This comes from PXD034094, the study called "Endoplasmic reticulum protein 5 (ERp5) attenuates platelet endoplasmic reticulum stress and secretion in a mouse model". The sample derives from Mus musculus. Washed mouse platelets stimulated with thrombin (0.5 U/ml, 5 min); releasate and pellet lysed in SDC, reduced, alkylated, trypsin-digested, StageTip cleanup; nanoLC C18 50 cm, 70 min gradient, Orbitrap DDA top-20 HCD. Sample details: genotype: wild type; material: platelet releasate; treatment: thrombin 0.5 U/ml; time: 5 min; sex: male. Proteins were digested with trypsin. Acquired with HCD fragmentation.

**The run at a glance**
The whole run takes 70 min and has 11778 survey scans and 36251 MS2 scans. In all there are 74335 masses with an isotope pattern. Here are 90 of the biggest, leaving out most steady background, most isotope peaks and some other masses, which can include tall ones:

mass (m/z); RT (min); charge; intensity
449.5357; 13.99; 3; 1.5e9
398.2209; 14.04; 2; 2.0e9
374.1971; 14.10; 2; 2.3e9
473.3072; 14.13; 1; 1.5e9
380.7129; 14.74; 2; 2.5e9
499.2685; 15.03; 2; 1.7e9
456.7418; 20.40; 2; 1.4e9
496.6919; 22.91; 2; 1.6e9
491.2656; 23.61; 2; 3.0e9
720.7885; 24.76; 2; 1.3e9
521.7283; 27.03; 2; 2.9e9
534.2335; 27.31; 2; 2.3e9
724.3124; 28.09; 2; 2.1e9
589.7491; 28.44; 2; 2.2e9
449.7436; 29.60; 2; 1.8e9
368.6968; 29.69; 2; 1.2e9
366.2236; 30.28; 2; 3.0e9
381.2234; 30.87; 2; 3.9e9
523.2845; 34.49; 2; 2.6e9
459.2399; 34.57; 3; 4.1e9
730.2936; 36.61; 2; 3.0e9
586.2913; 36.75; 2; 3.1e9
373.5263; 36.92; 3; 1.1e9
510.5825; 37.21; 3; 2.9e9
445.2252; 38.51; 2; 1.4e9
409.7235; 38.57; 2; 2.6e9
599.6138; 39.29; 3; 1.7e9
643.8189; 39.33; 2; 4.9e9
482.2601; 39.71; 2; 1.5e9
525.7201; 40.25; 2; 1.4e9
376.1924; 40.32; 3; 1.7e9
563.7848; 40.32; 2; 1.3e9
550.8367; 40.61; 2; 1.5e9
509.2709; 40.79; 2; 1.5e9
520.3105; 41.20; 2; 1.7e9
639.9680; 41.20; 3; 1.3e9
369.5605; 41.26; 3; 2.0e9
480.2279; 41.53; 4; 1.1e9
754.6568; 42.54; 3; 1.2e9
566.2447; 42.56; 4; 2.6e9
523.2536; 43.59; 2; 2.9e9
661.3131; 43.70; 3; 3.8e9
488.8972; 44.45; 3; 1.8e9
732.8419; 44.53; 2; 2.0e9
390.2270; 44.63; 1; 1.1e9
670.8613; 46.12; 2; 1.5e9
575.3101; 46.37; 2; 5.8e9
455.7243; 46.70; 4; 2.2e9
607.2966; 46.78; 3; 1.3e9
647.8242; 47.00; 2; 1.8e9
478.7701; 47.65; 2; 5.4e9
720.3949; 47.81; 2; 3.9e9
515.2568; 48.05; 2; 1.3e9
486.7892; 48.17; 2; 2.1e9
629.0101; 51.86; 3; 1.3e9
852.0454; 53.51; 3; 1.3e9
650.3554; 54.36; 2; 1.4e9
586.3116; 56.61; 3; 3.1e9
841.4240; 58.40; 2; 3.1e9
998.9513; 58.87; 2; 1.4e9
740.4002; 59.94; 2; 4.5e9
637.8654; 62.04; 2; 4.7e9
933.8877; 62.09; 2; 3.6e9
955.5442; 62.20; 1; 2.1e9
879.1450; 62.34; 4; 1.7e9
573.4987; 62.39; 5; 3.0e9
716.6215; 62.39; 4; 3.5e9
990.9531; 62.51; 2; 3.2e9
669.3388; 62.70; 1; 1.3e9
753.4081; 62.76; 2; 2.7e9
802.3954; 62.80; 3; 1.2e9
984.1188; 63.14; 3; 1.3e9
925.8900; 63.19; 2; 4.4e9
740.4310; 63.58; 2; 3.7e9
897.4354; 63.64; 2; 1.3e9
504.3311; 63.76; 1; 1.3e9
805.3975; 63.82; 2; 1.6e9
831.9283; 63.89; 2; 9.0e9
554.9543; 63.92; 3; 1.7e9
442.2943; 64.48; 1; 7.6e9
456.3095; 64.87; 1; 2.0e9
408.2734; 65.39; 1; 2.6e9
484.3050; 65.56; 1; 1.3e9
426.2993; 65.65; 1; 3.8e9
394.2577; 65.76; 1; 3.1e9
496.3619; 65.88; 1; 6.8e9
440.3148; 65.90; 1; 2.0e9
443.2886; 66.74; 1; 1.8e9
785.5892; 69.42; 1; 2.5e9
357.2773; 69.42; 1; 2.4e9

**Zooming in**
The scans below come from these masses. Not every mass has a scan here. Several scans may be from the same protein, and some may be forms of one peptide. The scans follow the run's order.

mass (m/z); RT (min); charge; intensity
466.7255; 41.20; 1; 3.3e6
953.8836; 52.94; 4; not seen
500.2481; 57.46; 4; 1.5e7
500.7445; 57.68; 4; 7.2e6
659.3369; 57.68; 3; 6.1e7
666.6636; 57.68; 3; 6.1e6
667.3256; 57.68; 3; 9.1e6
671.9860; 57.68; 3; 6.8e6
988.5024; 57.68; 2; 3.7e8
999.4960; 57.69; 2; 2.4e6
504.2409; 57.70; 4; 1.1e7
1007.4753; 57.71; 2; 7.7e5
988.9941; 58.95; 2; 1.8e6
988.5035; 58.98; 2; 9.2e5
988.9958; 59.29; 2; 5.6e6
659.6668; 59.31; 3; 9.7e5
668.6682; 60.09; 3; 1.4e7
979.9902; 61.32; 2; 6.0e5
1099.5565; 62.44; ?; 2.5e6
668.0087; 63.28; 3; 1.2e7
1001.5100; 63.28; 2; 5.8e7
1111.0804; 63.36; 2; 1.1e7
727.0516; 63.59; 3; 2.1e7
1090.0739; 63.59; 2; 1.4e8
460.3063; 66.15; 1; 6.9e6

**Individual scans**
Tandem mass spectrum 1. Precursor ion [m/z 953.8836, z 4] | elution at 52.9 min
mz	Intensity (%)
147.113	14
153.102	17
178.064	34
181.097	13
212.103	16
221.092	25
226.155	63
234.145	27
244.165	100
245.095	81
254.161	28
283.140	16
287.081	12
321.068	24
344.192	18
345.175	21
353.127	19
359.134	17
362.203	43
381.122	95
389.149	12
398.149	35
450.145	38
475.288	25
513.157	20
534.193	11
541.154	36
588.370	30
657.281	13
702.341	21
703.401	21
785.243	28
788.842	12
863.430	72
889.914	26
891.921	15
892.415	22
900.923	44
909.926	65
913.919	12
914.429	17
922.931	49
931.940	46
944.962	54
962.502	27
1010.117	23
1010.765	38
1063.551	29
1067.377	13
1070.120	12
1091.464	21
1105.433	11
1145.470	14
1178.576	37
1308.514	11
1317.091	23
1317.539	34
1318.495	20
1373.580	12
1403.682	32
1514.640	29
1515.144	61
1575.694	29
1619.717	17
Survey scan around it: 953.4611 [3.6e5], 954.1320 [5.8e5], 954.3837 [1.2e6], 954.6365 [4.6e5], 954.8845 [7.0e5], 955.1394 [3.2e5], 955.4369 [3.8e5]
Peak assignments: 147.113 -> y_1 | 234.145 -> y_2 | 362.203 -> y_3 | 475.288 -> y_4 | 588.370 -> y_5 | 703.401 -> y_6 | 863.430 -> y_7 | 962.502 -> y_8 | 1063.551 -> y_9 | 1178.576 -> y_10 | 1403.682 -> y_12 | 702.341 -> y_12²⁺ | 1373.580 -> y_22²⁺ | 1514.640 -> y_25²⁺ | 1091.464 -> y_27³⁺ | 221.092 -> b_2 | 381.122 -> b_3 | 541.154 -> b_4 | 785.243 -> b_6 | 1067.377 -> b_9 | 344.192 -> y_3-H2O | 345.175 -> y_3-NH3 | 1308.514 -> y_21-NH3²⁺ | 353.127 -> a_3 | 513.157 -> a_4 | 283.140 -> PNA internal | 389.149 -> C[Carbamidomethyl]DL internal | 1515.144 -> y_25²⁺ 13C
Call: YGC[Carbamidomethyl]C[Carbamidomethyl]PM[Oxidation]PNAIC[Carbamidomethyl]C[Carbamidomethyl]SDHLHC[Carbamidomethyl]C[Carbamidomethyl]PQDTVC[Carbamidomethyl]DLIQSK
Estimated probability: 99%
Could also be: n/a
Source protein: Progranulin (Grn, P28798)

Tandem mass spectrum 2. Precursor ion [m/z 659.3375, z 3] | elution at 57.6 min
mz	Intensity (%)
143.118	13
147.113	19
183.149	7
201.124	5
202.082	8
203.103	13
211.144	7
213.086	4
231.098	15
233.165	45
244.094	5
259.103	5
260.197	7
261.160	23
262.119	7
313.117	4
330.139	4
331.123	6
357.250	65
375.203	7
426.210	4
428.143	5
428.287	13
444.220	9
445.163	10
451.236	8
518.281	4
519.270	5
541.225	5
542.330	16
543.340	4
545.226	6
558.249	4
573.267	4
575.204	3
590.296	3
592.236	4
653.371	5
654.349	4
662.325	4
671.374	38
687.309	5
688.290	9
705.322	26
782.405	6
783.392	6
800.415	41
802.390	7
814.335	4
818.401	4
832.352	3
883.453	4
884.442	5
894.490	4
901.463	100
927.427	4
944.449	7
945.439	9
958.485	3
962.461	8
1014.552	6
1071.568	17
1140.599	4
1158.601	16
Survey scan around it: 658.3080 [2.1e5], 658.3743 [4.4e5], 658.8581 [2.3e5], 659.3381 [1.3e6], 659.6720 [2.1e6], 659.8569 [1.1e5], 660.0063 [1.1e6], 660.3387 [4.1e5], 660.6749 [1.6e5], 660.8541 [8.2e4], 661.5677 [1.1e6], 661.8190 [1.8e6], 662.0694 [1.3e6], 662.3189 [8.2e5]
Peak assignments: 147.113 -> y_1 | 260.197 -> y_2 | 357.250 -> y_3 | 428.287 -> y_4 | 542.330 -> y_5 | 671.374 -> y_6 | 800.415 -> y_7 | 901.463 -> y_8 | 451.236 -> y_8²⁺ | 1014.552 -> y_9 | 1071.568 -> y_10 | 1158.601 -> y_11 | 261.160 -> b_2 | 375.203 -> b_3 | 590.296 -> b_6 | 705.322 -> b_7 | 818.401 -> b_8 | 962.461 -> b_10 | 654.349 -> y_6-NH3 | 782.405 -> y_7-H2O | 783.392 -> y_7-NH3 | 883.453 -> y_8-H2O | 884.442 -> y_8-NH3 | 1140.599 -> y_11-H2O | 444.220 -> b_4-H2O | 573.267 -> b_6-NH3 | 687.309 -> b_7-H2O | 688.290 -> b_7-NH3 | 944.449 -> b_10-H2O | 945.439 -> b_10-NH3 | 233.165 -> a_2 | 183.149 -> PL-CO internal | 201.124 -> LS internal | 202.082 -> NS internal | 203.103 -> TE-CO internal | 211.144 -> PL internal | 213.086 -> TE-H2O internal | 231.098 -> TE internal | 244.094 -> EN internal | 259.103 -> NSG internal | 262.119 -> FN internal | 330.139 -> NSGA internal | 331.123 -> SGAD internal
Call: IFNSGADLSGITEENAPLK
Estimated probability: 99%
Could also be: n/a
Source protein: Alpha-1-antitrypsin 1-5 (Serpina1e, Q00898)

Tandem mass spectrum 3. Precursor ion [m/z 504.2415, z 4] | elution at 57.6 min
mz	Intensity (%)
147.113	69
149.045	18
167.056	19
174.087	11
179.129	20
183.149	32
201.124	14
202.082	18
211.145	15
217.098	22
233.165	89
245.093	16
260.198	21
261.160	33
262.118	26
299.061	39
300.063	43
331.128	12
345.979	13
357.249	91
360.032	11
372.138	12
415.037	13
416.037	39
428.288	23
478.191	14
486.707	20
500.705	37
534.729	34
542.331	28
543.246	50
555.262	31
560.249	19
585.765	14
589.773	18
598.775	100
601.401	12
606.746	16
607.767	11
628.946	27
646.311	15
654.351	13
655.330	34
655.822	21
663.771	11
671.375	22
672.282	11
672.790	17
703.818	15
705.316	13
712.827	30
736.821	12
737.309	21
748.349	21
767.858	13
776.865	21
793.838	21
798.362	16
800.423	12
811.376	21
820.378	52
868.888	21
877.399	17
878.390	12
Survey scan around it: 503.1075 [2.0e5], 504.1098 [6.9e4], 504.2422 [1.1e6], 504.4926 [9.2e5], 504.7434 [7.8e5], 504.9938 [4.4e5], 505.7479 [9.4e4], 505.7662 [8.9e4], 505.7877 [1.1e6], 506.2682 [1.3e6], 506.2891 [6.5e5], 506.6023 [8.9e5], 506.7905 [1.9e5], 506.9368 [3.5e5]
Peak assignments: none
Call: not identified

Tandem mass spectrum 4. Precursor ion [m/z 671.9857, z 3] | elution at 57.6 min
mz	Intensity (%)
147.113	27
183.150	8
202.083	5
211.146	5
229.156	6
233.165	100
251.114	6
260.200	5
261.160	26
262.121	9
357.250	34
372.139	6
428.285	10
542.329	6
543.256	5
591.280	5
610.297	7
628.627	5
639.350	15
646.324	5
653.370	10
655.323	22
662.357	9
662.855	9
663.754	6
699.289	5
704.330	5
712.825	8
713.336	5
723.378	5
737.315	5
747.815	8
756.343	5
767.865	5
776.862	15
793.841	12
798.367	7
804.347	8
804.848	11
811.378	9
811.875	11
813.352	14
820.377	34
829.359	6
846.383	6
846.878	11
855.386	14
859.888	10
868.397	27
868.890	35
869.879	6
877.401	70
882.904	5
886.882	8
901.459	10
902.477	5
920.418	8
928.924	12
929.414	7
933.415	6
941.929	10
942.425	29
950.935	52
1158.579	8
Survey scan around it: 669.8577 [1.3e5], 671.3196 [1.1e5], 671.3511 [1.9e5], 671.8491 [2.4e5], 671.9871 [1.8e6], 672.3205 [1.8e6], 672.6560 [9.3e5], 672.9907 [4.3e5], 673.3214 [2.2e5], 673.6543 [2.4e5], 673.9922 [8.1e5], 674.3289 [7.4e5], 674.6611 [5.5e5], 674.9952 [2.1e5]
Relative to scan 2, the neutral mass is about 37.94 Da heavier. Shared peaks include that scan's b_2, y_1, y_2, y_3, y_4, y_5 and y_8.
Peak assignments: 147.113 -> y_1 | 260.200 -> y_2 | 357.250 -> y_3 | 428.285 -> y_4 | 542.329 -> y_5 | 901.459 -> y_8 | 712.825 -> y_13²⁺ | 776.862 -> y_15²⁺ | 820.377 -> y_16²⁺ | 877.401 -> y_17²⁺ | 950.935 -> y_18²⁺ | 261.160 -> b_2 | 653.370 -> y_6-H2O | 767.865 -> y_15-H2O²⁺ | 811.378 -> y_16-H2O²⁺ | 868.397 -> y_17-H2O²⁺ | 868.890 -> y_17-NH3²⁺ | 941.929 -> y_18-H2O²⁺ | 942.425 -> y_18-NH3²⁺ | 233.165 -> a_2 | 183.150 -> PL-CO internal | 202.083 -> NS internal | 211.146 -> PL internal | 262.121 -> FN internal | 811.875 -> y_16-H2O²⁺ 13C
Call: IFNSGADLSGITEENAPLK + a calcium ion in place of two protons (+37.947 Da) (site open)
Estimated probability: 90%
Could also be: n/a
Source protein: Alpha-1-antitrypsin 1-5 (Serpina1e, Q00898)

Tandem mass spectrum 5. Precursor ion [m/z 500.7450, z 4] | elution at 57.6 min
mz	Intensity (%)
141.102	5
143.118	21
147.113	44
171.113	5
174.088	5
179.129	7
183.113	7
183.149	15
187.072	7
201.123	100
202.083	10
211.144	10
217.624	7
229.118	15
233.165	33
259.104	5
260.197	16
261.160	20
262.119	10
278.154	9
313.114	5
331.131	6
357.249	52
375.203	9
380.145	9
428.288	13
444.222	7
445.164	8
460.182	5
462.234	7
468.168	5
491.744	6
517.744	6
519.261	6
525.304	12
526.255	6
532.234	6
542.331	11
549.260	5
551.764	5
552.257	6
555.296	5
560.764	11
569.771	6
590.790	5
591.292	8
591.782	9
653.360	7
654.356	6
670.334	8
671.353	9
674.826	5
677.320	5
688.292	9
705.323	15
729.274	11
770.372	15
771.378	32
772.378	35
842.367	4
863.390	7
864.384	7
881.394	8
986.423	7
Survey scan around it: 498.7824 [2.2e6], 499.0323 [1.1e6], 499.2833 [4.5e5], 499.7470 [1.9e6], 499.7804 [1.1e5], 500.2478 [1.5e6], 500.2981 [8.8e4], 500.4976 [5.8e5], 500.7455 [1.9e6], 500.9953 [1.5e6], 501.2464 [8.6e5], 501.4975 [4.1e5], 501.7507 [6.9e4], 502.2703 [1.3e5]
Relative to scan 2, this peptide measures about 23.96 Da heavier. Shared peaks include that scan's b_2, b_3, y_1, y_2, y_3, y_4 and y_5. Moved by the same mass: that scan's b_7 to 729.274, b_8 to 842.367, b_10 to 986.423.
Peak assignments: 147.113 -> y_1 | 260.197 -> y_2 | 357.249 -> y_3 | 179.129 -> y_3²⁺ | 428.288 -> y_4 | 542.331 -> y_5 | 261.160 -> b_2 | 375.203 -> b_3 | 462.234 -> b_4 | 519.261 -> b_5 | 729.274 -> b_7 | 842.367 -> b_8 | 986.423 -> b_10 | 525.304 -> y_5-NH3 | 653.360 -> y_6-H2O | 654.356 -> y_6-NH3 | 444.222 -> b_4-H2O | 233.165 -> a_2 | 259.104 -> NSG internal
Call: IFNSGADLSGITEENAPLK with an aluminium ion in place of three protons (+23.958 Da); the site is not settled
Estimated probability: 90%
Could also be: n/a
Source protein: Alpha-1-antitrypsin 1-5 (Serpina1e, Q00898)

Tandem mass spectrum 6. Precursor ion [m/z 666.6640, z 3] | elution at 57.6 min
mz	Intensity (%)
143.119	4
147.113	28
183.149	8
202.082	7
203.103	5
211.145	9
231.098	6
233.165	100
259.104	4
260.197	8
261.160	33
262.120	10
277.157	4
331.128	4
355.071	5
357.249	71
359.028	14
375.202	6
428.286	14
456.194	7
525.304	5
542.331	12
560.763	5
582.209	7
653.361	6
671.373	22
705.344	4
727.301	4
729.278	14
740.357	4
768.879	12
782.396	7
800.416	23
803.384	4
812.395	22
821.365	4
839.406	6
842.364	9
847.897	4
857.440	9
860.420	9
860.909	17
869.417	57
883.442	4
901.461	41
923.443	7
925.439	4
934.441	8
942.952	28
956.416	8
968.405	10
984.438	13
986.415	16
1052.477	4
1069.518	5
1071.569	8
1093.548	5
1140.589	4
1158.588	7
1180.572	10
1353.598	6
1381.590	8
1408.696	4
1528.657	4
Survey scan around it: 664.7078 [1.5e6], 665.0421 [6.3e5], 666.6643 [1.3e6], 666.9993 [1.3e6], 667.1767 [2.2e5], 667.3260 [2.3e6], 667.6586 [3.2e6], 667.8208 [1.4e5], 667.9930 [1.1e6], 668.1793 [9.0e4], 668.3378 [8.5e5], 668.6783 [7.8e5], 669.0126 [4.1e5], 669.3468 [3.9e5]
Relative to scan 2, the neutral mass is about 21.98 Da heavier. Shared peaks include that scan's y_2, y_3, y_4, y_5, y_6, y_7, y_8 and y_10. Shifted by that mass: that scan's b_7 to 727.301, b_10 to 984.438.
Peak assignments: 147.113 -> y_1 | 260.197 -> y_2 | 357.249 -> y_3 | 428.286 -> y_4 | 542.331 -> y_5 | 671.373 -> y_6 | 800.416 -> y_7 | 901.461 -> y_8 | 1071.569 -> y_10 | 1408.696 -> y_13 | 768.879 -> y_15²⁺ | 812.395 -> y_16²⁺ | 869.417 -> y_17²⁺ | 942.952 -> y_18²⁺ | 261.160 -> b_2 | 375.202 -> b_3 | 727.301 -> b_7 | 984.438 -> b_10 | 525.304 -> y_5-NH3 | 653.361 -> y_6-H2O | 1140.589 -> y_11-H2O | 803.384 -> y_16-H2O²⁺ | 860.420 -> y_17-H2O²⁺ | 860.909 -> y_17-NH3²⁺ | 934.441 -> y_18-NH3²⁺ | 233.165 -> a_2 | 183.149 -> PL-CO internal | 202.082 -> NS internal | 203.103 -> TE-CO internal | 211.145 -> PL internal | 231.098 -> TE internal | 259.104 -> NSG internal | 262.120 -> FN internal
Call: IFNSGADLSGITEENAPLK + a sodium ion in place of a proton (+21.982 Da) (site open)
Estimated probability: 90%
Could also be: n/a
Source protein: Alpha-1-antitrypsin 1-5 (Serpina1e, Q00898)

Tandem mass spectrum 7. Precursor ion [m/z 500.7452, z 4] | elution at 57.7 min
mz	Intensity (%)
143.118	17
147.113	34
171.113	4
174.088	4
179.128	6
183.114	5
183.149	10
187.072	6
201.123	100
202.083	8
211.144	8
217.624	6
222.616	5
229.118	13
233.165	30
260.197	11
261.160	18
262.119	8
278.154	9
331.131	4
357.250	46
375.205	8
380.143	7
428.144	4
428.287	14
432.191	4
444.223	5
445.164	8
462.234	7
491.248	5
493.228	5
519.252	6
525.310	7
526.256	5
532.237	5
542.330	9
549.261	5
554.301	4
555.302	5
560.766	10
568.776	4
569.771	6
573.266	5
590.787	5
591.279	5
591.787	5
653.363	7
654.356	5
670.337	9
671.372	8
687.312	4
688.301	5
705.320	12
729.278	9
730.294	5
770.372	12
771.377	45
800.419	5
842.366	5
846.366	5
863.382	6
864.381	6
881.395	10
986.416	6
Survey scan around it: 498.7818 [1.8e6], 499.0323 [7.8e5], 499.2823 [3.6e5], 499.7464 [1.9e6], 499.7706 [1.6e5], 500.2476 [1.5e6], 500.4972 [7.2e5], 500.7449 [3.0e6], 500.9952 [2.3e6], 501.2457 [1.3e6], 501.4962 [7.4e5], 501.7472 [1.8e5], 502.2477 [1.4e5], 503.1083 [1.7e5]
The same precursor as scan 5 and at about the same time. Recurring here: scan 5's b_8, b_10, y_1, y_2, y_3, y_3²⁺, y_4 and y_5.
Peak assignments: 147.113 -> y_1 | 260.197 -> y_2 | 357.250 -> y_3 | 179.128 -> y_3²⁺ | 428.287 -> y_4 | 542.330 -> y_5 | 671.372 -> y_6 | 800.419 -> y_7 | 261.160 -> b_2 | 375.205 -> b_3 | 462.234 -> b_4 | 519.252 -> b_5 | 729.278 -> b_7 | 842.366 -> b_8 | 986.416 -> b_10 | 653.363 -> y_6-H2O | 444.223 -> b_4-H2O | 573.266 -> b_6-NH3 | 233.165 -> a_2
Call: IFNSGADLSGITEENAPLK and an aluminium ion in place of three protons (+23.958 Da), position not fixed by the fragments
Estimated probability: 90%
Could also be: n/a
Source protein: Alpha-1-antitrypsin 1-5 (Serpina1e, Q00898)

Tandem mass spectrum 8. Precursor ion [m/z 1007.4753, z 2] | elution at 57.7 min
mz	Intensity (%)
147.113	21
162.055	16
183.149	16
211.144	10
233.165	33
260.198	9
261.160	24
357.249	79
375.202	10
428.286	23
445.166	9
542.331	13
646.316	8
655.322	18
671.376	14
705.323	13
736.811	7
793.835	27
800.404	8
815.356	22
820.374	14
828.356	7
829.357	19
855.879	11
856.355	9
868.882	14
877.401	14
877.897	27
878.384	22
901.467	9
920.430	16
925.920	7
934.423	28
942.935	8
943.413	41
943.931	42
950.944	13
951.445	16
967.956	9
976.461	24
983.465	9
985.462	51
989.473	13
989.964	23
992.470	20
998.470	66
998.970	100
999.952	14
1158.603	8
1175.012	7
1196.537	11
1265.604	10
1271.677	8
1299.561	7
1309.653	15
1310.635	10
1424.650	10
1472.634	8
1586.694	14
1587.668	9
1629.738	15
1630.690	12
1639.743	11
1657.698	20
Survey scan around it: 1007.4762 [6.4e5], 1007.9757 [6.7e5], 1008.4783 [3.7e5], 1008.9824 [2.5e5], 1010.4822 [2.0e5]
Peak assignments: none
Call: no confident match

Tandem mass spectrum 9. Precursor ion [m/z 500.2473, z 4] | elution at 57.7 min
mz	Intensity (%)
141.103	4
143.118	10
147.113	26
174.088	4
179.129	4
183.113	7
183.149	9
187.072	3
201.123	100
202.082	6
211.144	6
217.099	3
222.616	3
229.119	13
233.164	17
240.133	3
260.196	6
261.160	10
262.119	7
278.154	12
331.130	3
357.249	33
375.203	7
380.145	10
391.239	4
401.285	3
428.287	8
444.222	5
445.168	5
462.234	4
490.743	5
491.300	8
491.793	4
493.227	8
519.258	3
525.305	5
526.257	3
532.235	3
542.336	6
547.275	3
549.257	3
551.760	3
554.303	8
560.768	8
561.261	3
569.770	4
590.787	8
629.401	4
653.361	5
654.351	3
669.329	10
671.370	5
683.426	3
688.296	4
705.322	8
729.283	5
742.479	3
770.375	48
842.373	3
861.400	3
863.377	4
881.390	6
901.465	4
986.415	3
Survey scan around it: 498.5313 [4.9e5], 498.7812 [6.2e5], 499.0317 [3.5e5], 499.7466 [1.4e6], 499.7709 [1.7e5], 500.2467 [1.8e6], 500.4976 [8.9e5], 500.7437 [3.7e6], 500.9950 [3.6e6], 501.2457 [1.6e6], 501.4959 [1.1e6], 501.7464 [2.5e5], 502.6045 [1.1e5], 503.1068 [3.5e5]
The same neutral mass as scan 6, in a different charge state and at about the same time. A modification may sit on another residue here, which would move the fragments between the two sites. Recurring here: that scan's b_2, b_3, y_1, y_2, y_3, y_4, y_5 and y_6.
Peak assignments: 147.113 -> y_1 | 260.196 -> y_2 | 357.249 -> y_3 | 179.129 -> y_3²⁺ | 428.287 -> y_4 | 542.336 -> y_5 | 671.370 -> y_6 | 547.275 -> y_10²⁺ | 590.787 -> y_11²⁺ | 261.160 -> b_2 | 375.203 -> b_3 | 462.234 -> b_4 | 519.258 -> b_5 | 705.322 -> b_7 | 525.305 -> y_5-NH3 | 653.361 -> y_6-H2O | 654.351 -> y_6-NH3 | 444.222 -> b_4-H2O | 688.296 -> b_7-NH3 | 233.164 -> a_2
Call: IFNSGADLSGITEENAPLK, carrying a sodium ion in place of a proton (+21.982 Da) at an undetermined site
Estimated probability: 90%
Could also be: n/a
Source protein: Alpha-1-antitrypsin 1-5 (Serpina1e, Q00898)

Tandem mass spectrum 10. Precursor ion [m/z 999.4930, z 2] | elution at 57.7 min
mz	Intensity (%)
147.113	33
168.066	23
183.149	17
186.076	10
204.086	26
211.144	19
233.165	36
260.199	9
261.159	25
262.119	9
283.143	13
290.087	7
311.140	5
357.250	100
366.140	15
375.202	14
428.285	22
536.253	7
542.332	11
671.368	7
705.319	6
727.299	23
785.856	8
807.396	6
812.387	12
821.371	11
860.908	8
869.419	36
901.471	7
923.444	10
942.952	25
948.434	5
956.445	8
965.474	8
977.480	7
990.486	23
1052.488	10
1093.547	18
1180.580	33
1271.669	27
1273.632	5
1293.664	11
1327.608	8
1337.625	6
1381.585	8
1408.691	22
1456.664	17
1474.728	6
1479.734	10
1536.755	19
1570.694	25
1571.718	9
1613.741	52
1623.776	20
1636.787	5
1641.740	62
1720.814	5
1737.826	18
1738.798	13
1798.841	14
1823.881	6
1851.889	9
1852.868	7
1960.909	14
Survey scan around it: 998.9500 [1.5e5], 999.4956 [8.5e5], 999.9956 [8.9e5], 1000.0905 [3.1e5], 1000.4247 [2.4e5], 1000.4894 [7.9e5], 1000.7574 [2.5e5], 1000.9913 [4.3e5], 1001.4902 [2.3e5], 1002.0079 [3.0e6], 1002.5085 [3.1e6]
Same neutral mass as scan 6, in a different charge state and at about the same time. Shared peaks include scan 6's y_4, y_5, y_6, y_8, y_13, y_16²⁺, y_17²⁺ and y_18²⁺.
Peak assignments: 147.113 -> y_1 | 260.199 -> y_2 | 357.250 -> y_3 | 428.285 -> y_4 | 542.332 -> y_5 | 671.368 -> y_6 | 901.471 -> y_8 | 1271.669 -> y_12 | 1408.691 -> y_13 | 1479.734 -> y_14 | 1536.755 -> y_15 | 1623.776 -> y_16 | 812.387 -> y_16²⁺ | 1737.826 -> y_17 | 869.419 -> y_17²⁺ | 942.952 -> y_18²⁺ | 261.159 -> b_2 | 375.202 -> b_3 | 727.299 -> b_7 | 1327.608 -> b_13 | 1456.664 -> b_14 | 1570.694 -> b_15 | 1641.740 -> b_16 | 1738.798 -> b_17 | 1851.889 -> b_18 | 1720.814 -> y_17-NH3 | 860.908 -> y_17-NH3²⁺ | 1180.580 -> b_12-H2O | 233.165 -> a_2 | 1613.741 -> a_16 | 1823.881 -> a_18 | 990.486 -> prec-H2O²⁺ | 183.149 -> PL-CO internal | 211.144 -> PL internal | 262.119 -> FN internal
Call: IFNSGADLSGITEENAPLK plus a sodium ion in place of a proton (+21.982 Da), site not determined
Estimated probability: 90%
Could also be: n/a
Source protein: Alpha-1-antitrypsin 1-5 (Serpina1e, Q00898)

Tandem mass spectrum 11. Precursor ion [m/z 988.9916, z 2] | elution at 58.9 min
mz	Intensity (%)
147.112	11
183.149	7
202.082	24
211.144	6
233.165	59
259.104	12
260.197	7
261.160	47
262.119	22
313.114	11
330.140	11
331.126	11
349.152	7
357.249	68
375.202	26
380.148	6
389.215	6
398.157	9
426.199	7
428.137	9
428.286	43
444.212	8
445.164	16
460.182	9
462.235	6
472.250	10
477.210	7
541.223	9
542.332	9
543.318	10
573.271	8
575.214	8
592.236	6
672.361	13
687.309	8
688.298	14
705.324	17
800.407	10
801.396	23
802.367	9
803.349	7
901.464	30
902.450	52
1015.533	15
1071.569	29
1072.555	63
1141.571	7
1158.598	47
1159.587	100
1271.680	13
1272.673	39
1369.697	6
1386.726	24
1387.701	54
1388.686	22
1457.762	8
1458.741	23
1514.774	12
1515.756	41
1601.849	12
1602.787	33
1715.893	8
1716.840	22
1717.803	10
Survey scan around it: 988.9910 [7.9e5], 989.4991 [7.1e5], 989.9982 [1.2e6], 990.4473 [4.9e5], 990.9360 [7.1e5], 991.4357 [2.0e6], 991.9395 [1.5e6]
Compared with scan 2, this peptide measures about 0.98 Da heavier. Recurring here: that scan's b_2, b_3, b_7, y_1, y_2, y_3 and y_4. Moved by the same mass: that scan's y_5 to 543.318, y_6 to 672.361, y_7 to 801.396, y_8 to 902.450, y_9 to 1015.533.
Peak assignments: 147.112 -> y_1 | 260.197 -> y_2 | 357.249 -> y_3 | 428.286 -> y_4 | 543.318 -> y_5 | 672.361 -> y_6 | 801.396 -> y_7 | 902.450 -> y_8 | 1015.533 -> y_9 | 1072.555 -> y_10 | 1159.587 -> y_11 | 1272.673 -> y_12 | 1387.701 -> y_13 | 1458.741 -> y_14 | 1515.756 -> y_15 | 1602.787 -> y_16 | 1716.840 -> y_17 | 261.160 -> b_2 | 375.202 -> b_3 | 462.235 -> b_4 | 705.324 -> b_7 | 1717.803 -> b_17 | 1141.571 -> y_11-H2O | 1369.697 -> y_13-H2O | 573.271 -> b_6-NH3 | 687.309 -> b_7-H2O | 688.298 -> b_7-NH3 | 800.407 -> b_8-H2O | 1158.598 -> b_12-H2O | 233.165 -> a_2 | 183.149 -> PL-CO internal | 202.082 -> NS internal | 211.144 -> PL internal | 259.104 -> NSG internal | 262.119 -> FN internal | 330.140 -> NSGA internal | 331.126 -> SGAD internal | 349.152 -> FNS internal
Call: IFNSGADLSGITEEN[Deamidated]APLK
Estimated probability: 98%
Could also be: n/a
Source protein: Alpha-1-antitrypsin 1-5 (Serpina1e, Q00898)

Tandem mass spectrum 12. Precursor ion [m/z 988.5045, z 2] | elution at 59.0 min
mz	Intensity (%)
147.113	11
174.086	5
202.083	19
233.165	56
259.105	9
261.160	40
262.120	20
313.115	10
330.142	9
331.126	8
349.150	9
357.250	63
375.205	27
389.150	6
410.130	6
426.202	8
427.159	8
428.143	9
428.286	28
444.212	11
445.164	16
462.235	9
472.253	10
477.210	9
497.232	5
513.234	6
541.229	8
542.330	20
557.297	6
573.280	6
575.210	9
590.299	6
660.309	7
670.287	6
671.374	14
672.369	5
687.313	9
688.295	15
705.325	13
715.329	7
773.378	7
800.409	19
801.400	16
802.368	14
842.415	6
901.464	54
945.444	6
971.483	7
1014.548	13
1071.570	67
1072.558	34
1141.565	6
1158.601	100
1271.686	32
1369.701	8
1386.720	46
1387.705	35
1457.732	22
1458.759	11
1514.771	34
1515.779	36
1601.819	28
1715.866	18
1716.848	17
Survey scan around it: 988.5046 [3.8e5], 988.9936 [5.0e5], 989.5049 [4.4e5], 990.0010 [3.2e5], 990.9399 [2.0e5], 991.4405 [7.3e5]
Same neutral mass as scan 2, at another charge. Shared peaks include that scan's y_4, y_5, y_6, y_7, y_8, y_9, y_10 and y_11.
Peak assignments: 147.113 -> y_1 | 357.250 -> y_3 | 428.286 -> y_4 | 542.330 -> y_5 | 671.374 -> y_6 | 800.409 -> y_7 | 901.464 -> y_8 | 1014.548 -> y_9 | 1071.570 -> y_10 | 1158.601 -> y_11 | 1271.686 -> y_12 | 1386.720 -> y_13 | 1514.771 -> y_15 | 1601.819 -> y_16 | 801.400 -> y_16²⁺ | 261.160 -> b_2 | 375.205 -> b_3 | 462.235 -> b_4 | 590.299 -> b_6 | 705.325 -> b_7 | 1141.565 -> y_11-NH3 | 1369.701 -> y_13-NH3 | 687.313 -> b_7-H2O | 688.295 -> b_7-NH3 | 233.165 -> a_2 | 174.086 -> NS-CO internal | 202.083 -> NS internal | 259.105 -> NSG internal | 262.120 -> FN internal | 330.142 -> NSGA internal | 331.126 -> SGAD internal | 349.150 -> FNS internal | 1515.779 -> y_15 13C
Call: IFNSGADLSGITEENAPLK
Estimated probability: 99%
Could also be: n/a
Source protein: Alpha-1-antitrypsin 1-5 (Serpina1e, Q00898)

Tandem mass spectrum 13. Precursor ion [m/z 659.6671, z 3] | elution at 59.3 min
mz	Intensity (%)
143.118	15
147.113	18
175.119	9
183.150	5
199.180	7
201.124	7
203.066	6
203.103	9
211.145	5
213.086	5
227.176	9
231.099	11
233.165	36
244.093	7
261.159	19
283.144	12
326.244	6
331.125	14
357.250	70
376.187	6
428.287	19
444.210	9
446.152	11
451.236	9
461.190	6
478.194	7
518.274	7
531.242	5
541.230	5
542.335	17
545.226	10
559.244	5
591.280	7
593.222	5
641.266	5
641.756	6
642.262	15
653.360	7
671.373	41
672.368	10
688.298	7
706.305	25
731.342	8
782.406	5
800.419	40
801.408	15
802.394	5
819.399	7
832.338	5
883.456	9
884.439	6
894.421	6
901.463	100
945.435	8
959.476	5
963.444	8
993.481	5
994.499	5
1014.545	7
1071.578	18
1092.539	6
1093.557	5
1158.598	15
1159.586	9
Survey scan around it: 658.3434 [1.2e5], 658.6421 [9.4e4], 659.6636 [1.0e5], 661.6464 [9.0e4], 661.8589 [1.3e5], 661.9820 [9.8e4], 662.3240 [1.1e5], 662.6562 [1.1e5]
Same neutral mass as scan 11, in a different charge state and at about the same time. A modification may sit on another residue here, which would move the fragments between the two sites. Recurring here: scan 11's b_2, y_1, y_3 and y_4.
Peak assignments: 147.113 -> y_1 | 357.250 -> y_3 | 428.287 -> y_4 | 542.335 -> y_5 | 671.373 -> y_6 | 800.419 -> y_7 | 901.463 -> y_8 | 451.236 -> y_8²⁺ | 1014.545 -> y_9 | 1071.578 -> y_10 | 1158.598 -> y_11 | 801.408 -> y_16²⁺ | 261.159 -> b_2 | 376.187 -> b_3 | 591.280 -> b_6 | 706.305 -> b_7 | 819.399 -> b_8 | 963.444 -> b_10 | 653.360 -> y_6-H2O | 782.406 -> y_7-H2O | 883.456 -> y_8-H2O | 884.439 -> y_8-NH3 | 688.298 -> b_7-H2O | 945.435 -> b_10-H2O | 233.165 -> a_2 | 183.150 -> PL-CO internal | 201.124 -> LS internal | 203.066 -> N[Deamidated]S internal | 203.103 -> TE-CO internal | 211.145 -> PL internal | 213.086 -> TE-H2O internal | 231.099 -> TE internal | 244.093 -> EN internal | 331.125 -> N[Deamidated]SGA internal
Call: IFN[Deamidated]SGADLSGITEENAPLK
Estimated probability: 99%
Could also be: n/a
Source protein: Alpha-1-antitrypsin 1-5 (Serpina1e, Q00898)

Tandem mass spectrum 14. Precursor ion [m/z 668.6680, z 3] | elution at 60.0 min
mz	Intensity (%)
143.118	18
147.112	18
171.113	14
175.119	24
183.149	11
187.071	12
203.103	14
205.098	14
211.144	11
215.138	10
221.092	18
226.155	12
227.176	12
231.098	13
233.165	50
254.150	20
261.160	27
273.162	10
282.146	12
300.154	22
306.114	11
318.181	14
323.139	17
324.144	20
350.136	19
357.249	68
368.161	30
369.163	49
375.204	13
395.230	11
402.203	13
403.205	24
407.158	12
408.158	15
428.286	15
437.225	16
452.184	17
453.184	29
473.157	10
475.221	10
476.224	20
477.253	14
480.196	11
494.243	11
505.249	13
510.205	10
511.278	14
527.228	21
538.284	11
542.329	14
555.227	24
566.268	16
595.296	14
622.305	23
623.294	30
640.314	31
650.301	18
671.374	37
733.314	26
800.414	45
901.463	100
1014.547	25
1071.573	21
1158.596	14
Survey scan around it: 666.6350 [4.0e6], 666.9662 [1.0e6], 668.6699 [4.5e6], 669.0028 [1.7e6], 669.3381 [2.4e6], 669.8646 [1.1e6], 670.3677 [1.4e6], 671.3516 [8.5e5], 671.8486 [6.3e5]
Relative to scan 12, the neutral mass is about 27.99 Da heavier. Shared peaks include that scan's y_4, y_5, y_6, y_7, y_8, y_9, y_10 and y_11. Shifted by that mass: that scan's b_7 to 733.314.
Peak assignments: 147.112 -> y_1 | 357.249 -> y_3 | 428.286 -> y_4 | 542.329 -> y_5 | 671.374 -> y_6 | 800.414 -> y_7 | 901.463 -> y_8 | 1014.547 -> y_9 | 1071.573 -> y_10 | 1158.596 -> y_11 | 261.160 -> b_2 | 375.204 -> b_3 | 733.314 -> b_7 | 233.165 -> a_2 | 300.154 -> ADL internal
Call: IFNS[Formyl]GADLSGITEENAPLK
Estimated probability: 75%
Could also be: n/a
Source protein: Alpha-1-antitrypsin 1-5 (Serpina1e, Q00898), if the peptide is right

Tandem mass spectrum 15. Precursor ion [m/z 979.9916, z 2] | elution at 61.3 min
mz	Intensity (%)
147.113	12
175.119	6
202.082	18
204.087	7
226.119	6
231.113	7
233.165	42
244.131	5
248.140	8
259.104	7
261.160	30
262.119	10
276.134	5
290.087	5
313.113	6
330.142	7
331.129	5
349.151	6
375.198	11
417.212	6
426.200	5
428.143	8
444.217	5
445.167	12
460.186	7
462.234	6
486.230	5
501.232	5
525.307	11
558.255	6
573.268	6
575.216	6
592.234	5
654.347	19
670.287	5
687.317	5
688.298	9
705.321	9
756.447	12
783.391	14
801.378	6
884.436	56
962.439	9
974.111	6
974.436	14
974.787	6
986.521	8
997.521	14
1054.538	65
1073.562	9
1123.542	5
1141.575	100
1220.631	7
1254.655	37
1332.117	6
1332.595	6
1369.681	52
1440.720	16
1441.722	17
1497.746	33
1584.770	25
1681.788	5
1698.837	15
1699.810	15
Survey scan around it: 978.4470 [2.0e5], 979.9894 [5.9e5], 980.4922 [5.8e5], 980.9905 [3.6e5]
Compared with scan 2, this peptide measures about 17.02 Da lighter. Shared peaks include scan 2's b_2, b_3, b_7 and y_1. Moved by the same mass: scan 2's y_5 to 525.307, y_6 to 654.347, y_7 to 783.391, y_8 to 884.436, y_9 to 997.521.
Peak assignments: 147.113 -> y_1 | 525.307 -> y_5 | 654.347 -> y_6 | 783.391 -> y_7 | 884.436 -> y_8 | 997.521 -> y_9 | 1054.538 -> y_10 | 1141.575 -> y_11 | 1254.655 -> y_12 | 1369.681 -> y_13 | 1440.720 -> y_14 | 1497.746 -> y_15 | 1584.770 -> y_16 | 1698.837 -> y_17 | 261.160 -> b_2 | 375.198 -> b_3 | 462.234 -> b_4 | 705.321 -> b_7 | 573.268 -> b_6-NH3 | 687.317 -> b_7-H2O | 688.298 -> b_7-NH3 | 801.378 -> b_8-NH3 | 1681.788 -> b_17-H2O | 233.165 -> a_2 | 202.082 -> NS internal | 259.104 -> NSG internal | 262.119 -> FN internal | 330.142 -> NSGA internal | 349.151 -> FNS internal | 1441.722 -> y_14 13C
Call: IFNSGADLSGITEEN[Ammonia-loss]APLK
Estimated probability: 70%
Could also be: n/a
Source protein: Alpha-1-antitrypsin 1-5 (Serpina1e, Q00898), if the peptide is right

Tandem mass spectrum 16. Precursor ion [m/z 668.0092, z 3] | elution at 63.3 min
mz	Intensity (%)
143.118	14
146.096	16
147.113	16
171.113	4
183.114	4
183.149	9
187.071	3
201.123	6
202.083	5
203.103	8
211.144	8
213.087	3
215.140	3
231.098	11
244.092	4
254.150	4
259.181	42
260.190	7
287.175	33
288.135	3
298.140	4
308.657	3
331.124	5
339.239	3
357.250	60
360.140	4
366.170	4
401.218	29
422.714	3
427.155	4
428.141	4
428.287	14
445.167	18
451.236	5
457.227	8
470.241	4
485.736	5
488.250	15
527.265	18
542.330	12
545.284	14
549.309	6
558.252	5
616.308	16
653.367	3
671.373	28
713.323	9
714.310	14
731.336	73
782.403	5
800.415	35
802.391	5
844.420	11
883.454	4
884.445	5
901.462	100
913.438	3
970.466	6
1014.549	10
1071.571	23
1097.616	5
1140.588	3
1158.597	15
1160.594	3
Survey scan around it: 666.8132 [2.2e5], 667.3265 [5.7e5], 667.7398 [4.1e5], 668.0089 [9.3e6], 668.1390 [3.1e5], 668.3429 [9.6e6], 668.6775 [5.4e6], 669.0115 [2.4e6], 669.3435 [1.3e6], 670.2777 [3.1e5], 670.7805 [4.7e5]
Compared with scan 12, this peptide measures about 26.01 Da heavier. Recurring here: that scan's y_4, y_5, y_6, y_7, y_8, y_9, y_10 and y_11. Moved by the same mass: scan 12's b_2 to 287.175, b_3 to 401.218, b_4 to 488.250, b_6 to 616.308, b_7 to 731.336.
Peak assignments: 147.113 -> y_1 | 357.250 -> y_3 | 428.287 -> y_4 | 542.330 -> y_5 | 671.373 -> y_6 | 800.415 -> y_7 | 901.462 -> y_8 | 451.236 -> y_8²⁺ | 1014.549 -> y_9 | 1071.571 -> y_10 | 1158.597 -> y_11 | 287.175 -> b_2 | 401.218 -> b_3 | 488.250 -> b_4 | 616.308 -> b_6 | 731.336 -> b_7 | 844.420 -> b_8 | 339.239 -> y_3-H2O | 653.367 -> y_6-H2O | 782.403 -> y_7-H2O | 883.454 -> y_8-H2O | 1140.588 -> y_11-H2O | 470.241 -> b_4-H2O | 527.265 -> b_5-H2O | 713.323 -> b_7-H2O | 714.310 -> b_7-NH3 | 913.438 -> b_9-H2O | 970.466 -> b_10-H2O | 259.181 -> a_2 | 143.118 -> GI-CO internal | 171.113 -> GI internal | 183.114 -> LS-H2O internal | 183.149 -> PL-CO internal | 187.071 -> AD internal | 201.123 -> LS internal | 202.083 -> NS internal | 203.103 -> TE-CO internal | 211.144 -> PL internal | 213.087 -> TE-H2O internal | 215.140 -> IT internal | 231.098 -> TE internal | 244.092 -> EN internal | 331.124 -> SGAD internal | 360.140 -> TEE internal
Call: [Delta:H(2)C(2)]-IFNSGADLSGITEENAPLK
Estimated probability: 85%
Could also be: n/a
Source protein: Alpha-1-antitrypsin 1-5 (Serpina1e, Q00898)

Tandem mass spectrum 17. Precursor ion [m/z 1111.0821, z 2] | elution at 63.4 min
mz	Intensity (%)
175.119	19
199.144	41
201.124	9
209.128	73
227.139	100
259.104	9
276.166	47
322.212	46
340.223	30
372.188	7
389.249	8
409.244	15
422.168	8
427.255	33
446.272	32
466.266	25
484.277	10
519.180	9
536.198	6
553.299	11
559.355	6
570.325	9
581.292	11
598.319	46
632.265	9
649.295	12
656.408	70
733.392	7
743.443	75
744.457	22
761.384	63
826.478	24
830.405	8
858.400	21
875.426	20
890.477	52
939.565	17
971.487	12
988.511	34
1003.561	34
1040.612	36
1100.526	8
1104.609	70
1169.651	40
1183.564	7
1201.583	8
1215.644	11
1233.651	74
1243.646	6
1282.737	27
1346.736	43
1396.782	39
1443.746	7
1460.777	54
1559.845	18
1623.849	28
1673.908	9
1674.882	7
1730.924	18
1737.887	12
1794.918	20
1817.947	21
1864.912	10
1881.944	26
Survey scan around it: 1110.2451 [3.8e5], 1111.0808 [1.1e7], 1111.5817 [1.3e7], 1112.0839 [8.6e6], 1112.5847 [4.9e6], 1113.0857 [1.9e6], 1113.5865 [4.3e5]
Peak assignments: 175.119 -> y_1 | 276.166 -> y_2 | 389.249 -> y_3 | 446.272 -> y_4 | 559.355 -> y_5 | 656.408 -> y_6 | 743.443 -> y_7 | 890.477 -> y_8 | 1003.561 -> y_9 | 1104.609 -> y_10 | 1233.651 -> y_11 | 1346.736 -> y_12 | 1460.777 -> y_13 | 1623.849 -> y_14 | 1737.887 -> y_15 | 1794.918 -> y_16 | 1881.944 -> y_17 | 227.139 -> b_2 | 340.223 -> b_3 | 427.255 -> b_4 | 484.277 -> b_5 | 598.319 -> b_6 | 761.384 -> b_7 | 875.426 -> b_8 | 988.511 -> b_9 | 826.478 -> y_8-CH4SO | 939.565 -> y_9-CH4SO | 1040.612 -> y_10-CH4SO | 1169.651 -> y_11-CH4SO | 1215.644 -> y_11-H2O | 1282.737 -> y_12-CH4SO | 1396.782 -> y_13-CH4SO | 1443.746 -> y_13-NH3 | 1559.845 -> y_14-CH4SO | 1817.947 -> y_17-CH4SO | 1864.912 -> y_17-NH3 | 209.128 -> b_2-H2O | 322.212 -> b_3-H2O | 409.244 -> b_4-H2O | 466.266 -> b_5-H2O | 581.292 -> b_6-NH3 | 858.400 -> b_8-NH3 | 971.487 -> b_9-NH3 | 1100.526 -> b_10-NH3 | 1201.583 -> b_11-NH3 | 199.144 -> a_2 | 570.325 -> a_6 | 733.392 -> a_7 | 201.124 -> SI internal | 259.104 -> SGN internal | 372.188 -> ISGN internal | 422.168 -> SGNY internal
Call: [Delta:H(2)C(2)]-LSISGNYNLETLM[Oxidation]SPLGITR
Estimated probability: 50%
Could also be: n/a
Source protein: Alpha-1-antitrypsin 1-5 (Serpina1e, Q00898), if the peptide is right

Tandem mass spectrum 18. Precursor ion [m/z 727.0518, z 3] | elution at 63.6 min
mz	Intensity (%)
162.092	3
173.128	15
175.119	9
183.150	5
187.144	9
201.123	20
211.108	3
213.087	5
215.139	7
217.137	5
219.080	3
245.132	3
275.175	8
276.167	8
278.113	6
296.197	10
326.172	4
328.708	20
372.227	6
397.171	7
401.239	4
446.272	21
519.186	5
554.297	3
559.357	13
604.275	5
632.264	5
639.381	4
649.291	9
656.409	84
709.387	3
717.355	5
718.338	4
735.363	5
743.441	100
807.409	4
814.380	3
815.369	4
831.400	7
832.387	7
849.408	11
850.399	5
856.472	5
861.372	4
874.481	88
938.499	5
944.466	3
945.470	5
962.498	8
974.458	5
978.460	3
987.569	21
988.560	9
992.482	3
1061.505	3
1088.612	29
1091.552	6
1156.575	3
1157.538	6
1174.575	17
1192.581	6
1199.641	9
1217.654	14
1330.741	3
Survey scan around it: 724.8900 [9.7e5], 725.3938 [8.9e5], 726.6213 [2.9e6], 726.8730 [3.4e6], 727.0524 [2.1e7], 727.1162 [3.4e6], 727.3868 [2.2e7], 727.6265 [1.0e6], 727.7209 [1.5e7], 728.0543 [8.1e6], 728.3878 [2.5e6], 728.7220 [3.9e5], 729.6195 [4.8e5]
Peak assignments: 175.119 -> y_1 | 276.167 -> y_2 | 446.272 -> y_4 | 559.357 -> y_5 | 656.409 -> y_6 | 328.708 -> y_6²⁺ | 743.441 -> y_7 | 372.227 -> y_7²⁺ | 874.481 -> y_8 | 987.569 -> y_9 | 1088.612 -> y_10 | 1217.654 -> y_11 | 1330.741 -> y_12 | 201.123 -> b_2 | 401.239 -> b_4 | 735.363 -> b_7 | 849.408 -> b_8 | 962.498 -> b_9 | 1192.581 -> b_11 | 639.381 -> y_6-NH3 | 856.472 -> y_8-H2O | 1199.641 -> y_11-H2O | 296.197 -> b_3-H2O | 554.297 -> b_6-H2O | 717.355 -> b_7-H2O | 718.338 -> b_7-NH3 | 831.400 -> b_8-H2O | 832.387 -> b_8-NH3 | 945.470 -> b_9-NH3 | 1174.575 -> b_11-H2O | 173.128 -> a_2 | 187.144 -> TL-CO internal | 215.139 -> TL internal | 217.137 -> LM-CO internal | 219.080 -> MS internal | 245.132 -> LM internal | 278.113 -> NY internal
Call: LSISGNYNLETLMSPLGITR
Estimated probability: 99%
Could also be: n/a
Source protein: Alpha-1-antitrypsin 1-5 (Serpina1e, Q00898)

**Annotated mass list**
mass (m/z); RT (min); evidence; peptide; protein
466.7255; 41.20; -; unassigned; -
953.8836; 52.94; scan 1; YGC[Carbamidomethyl]C[Carbamidomethyl]PM[Oxidation]PNAIC[Carbamidomethyl]C[Carbamidomethyl]SDHLHC[Carbamidomethyl]C[Carbamidomethyl]PQDTVC[Carbamidomethyl]DLIQSK; Grn
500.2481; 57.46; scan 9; IFNSGADLSGITEENAPLK and a sodium ion in place of a proton (+21.982 Da), position not fixed by the fragments; Serpina1e
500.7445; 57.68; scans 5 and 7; IFNSGADLSGITEENAPLK + an aluminium ion in place of three protons (+23.958 Da) (site open); Serpina1e
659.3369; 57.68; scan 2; IFNSGADLSGITEENAPLK; Serpina1e
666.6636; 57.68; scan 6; IFNSGADLSGITEENAPLK with a sodium ion in place of a proton (+21.982 Da) (unlocalised); Serpina1e
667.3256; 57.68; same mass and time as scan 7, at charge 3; IFNSGADLSGITEENAPLK + an aluminium ion in place of three protons (+23.958 Da) (site open); Serpina1e
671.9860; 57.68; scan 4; IFNSGADLSGITEENAPLK and a calcium ion in place of two protons (+37.947 Da), position not fixed by the fragments; Serpina1e
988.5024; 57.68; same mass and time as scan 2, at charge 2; IFNSGADLSGITEENAPLK; Serpina1e
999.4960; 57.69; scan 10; IFNSGADLSGITEENAPLK plus a sodium ion in place of a proton (+21.982 Da), site not determined; Serpina1e
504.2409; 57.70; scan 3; unassigned; -
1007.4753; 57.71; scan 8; unassigned; -
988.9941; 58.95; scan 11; IFNSGADLSGITEEN[Deamidated]APLK; Serpina1e
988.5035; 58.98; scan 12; IFNSGADLSGITEENAPLK; Serpina1e
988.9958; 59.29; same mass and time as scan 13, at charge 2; IFN[Deamidated]SGADLSGITEENAPLK; Serpina1e
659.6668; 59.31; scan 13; IFN[Deamidated]SGADLSGITEENAPLK; Serpina1e
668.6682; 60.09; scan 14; IFNS[Formyl]GADLSGITEENAPLK (uncertain); Serpina1e, if the peptide is right
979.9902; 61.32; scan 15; IFNSGADLSGITEEN[Ammonia-loss]APLK (uncertain); Serpina1e, if the peptide is right
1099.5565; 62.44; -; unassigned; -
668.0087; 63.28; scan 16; [Delta:H(2)C(2)]-IFNSGADLSGITEENAPLK; Serpina1e
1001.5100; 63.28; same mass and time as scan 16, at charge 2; [Delta:H(2)C(2)]-IFNSGADLSGITEENAPLK; Serpina1e
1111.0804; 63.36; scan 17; [Delta:H(2)C(2)]-LSISGNYNLETLM[Oxidation]SPLGITR (uncertain); Serpina1e, if the peptide is right
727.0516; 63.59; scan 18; LSISGNYNLETLMSPLGITR; Serpina1e
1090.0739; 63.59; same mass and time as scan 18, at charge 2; LSISGNYNLETLMSPLGITR; Serpina1e
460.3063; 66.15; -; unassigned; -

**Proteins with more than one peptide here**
- Scans 2, 4, 5, 6, 7, 9, 10, 11, 12, 13, 16 and 18: 2 peptides of Alpha-1-antitrypsin 1-5 (Serpina1e, Q00898). These scans cover residues 309-347 of its 413 residues. Scans 14, 15 and 17 may belong here too.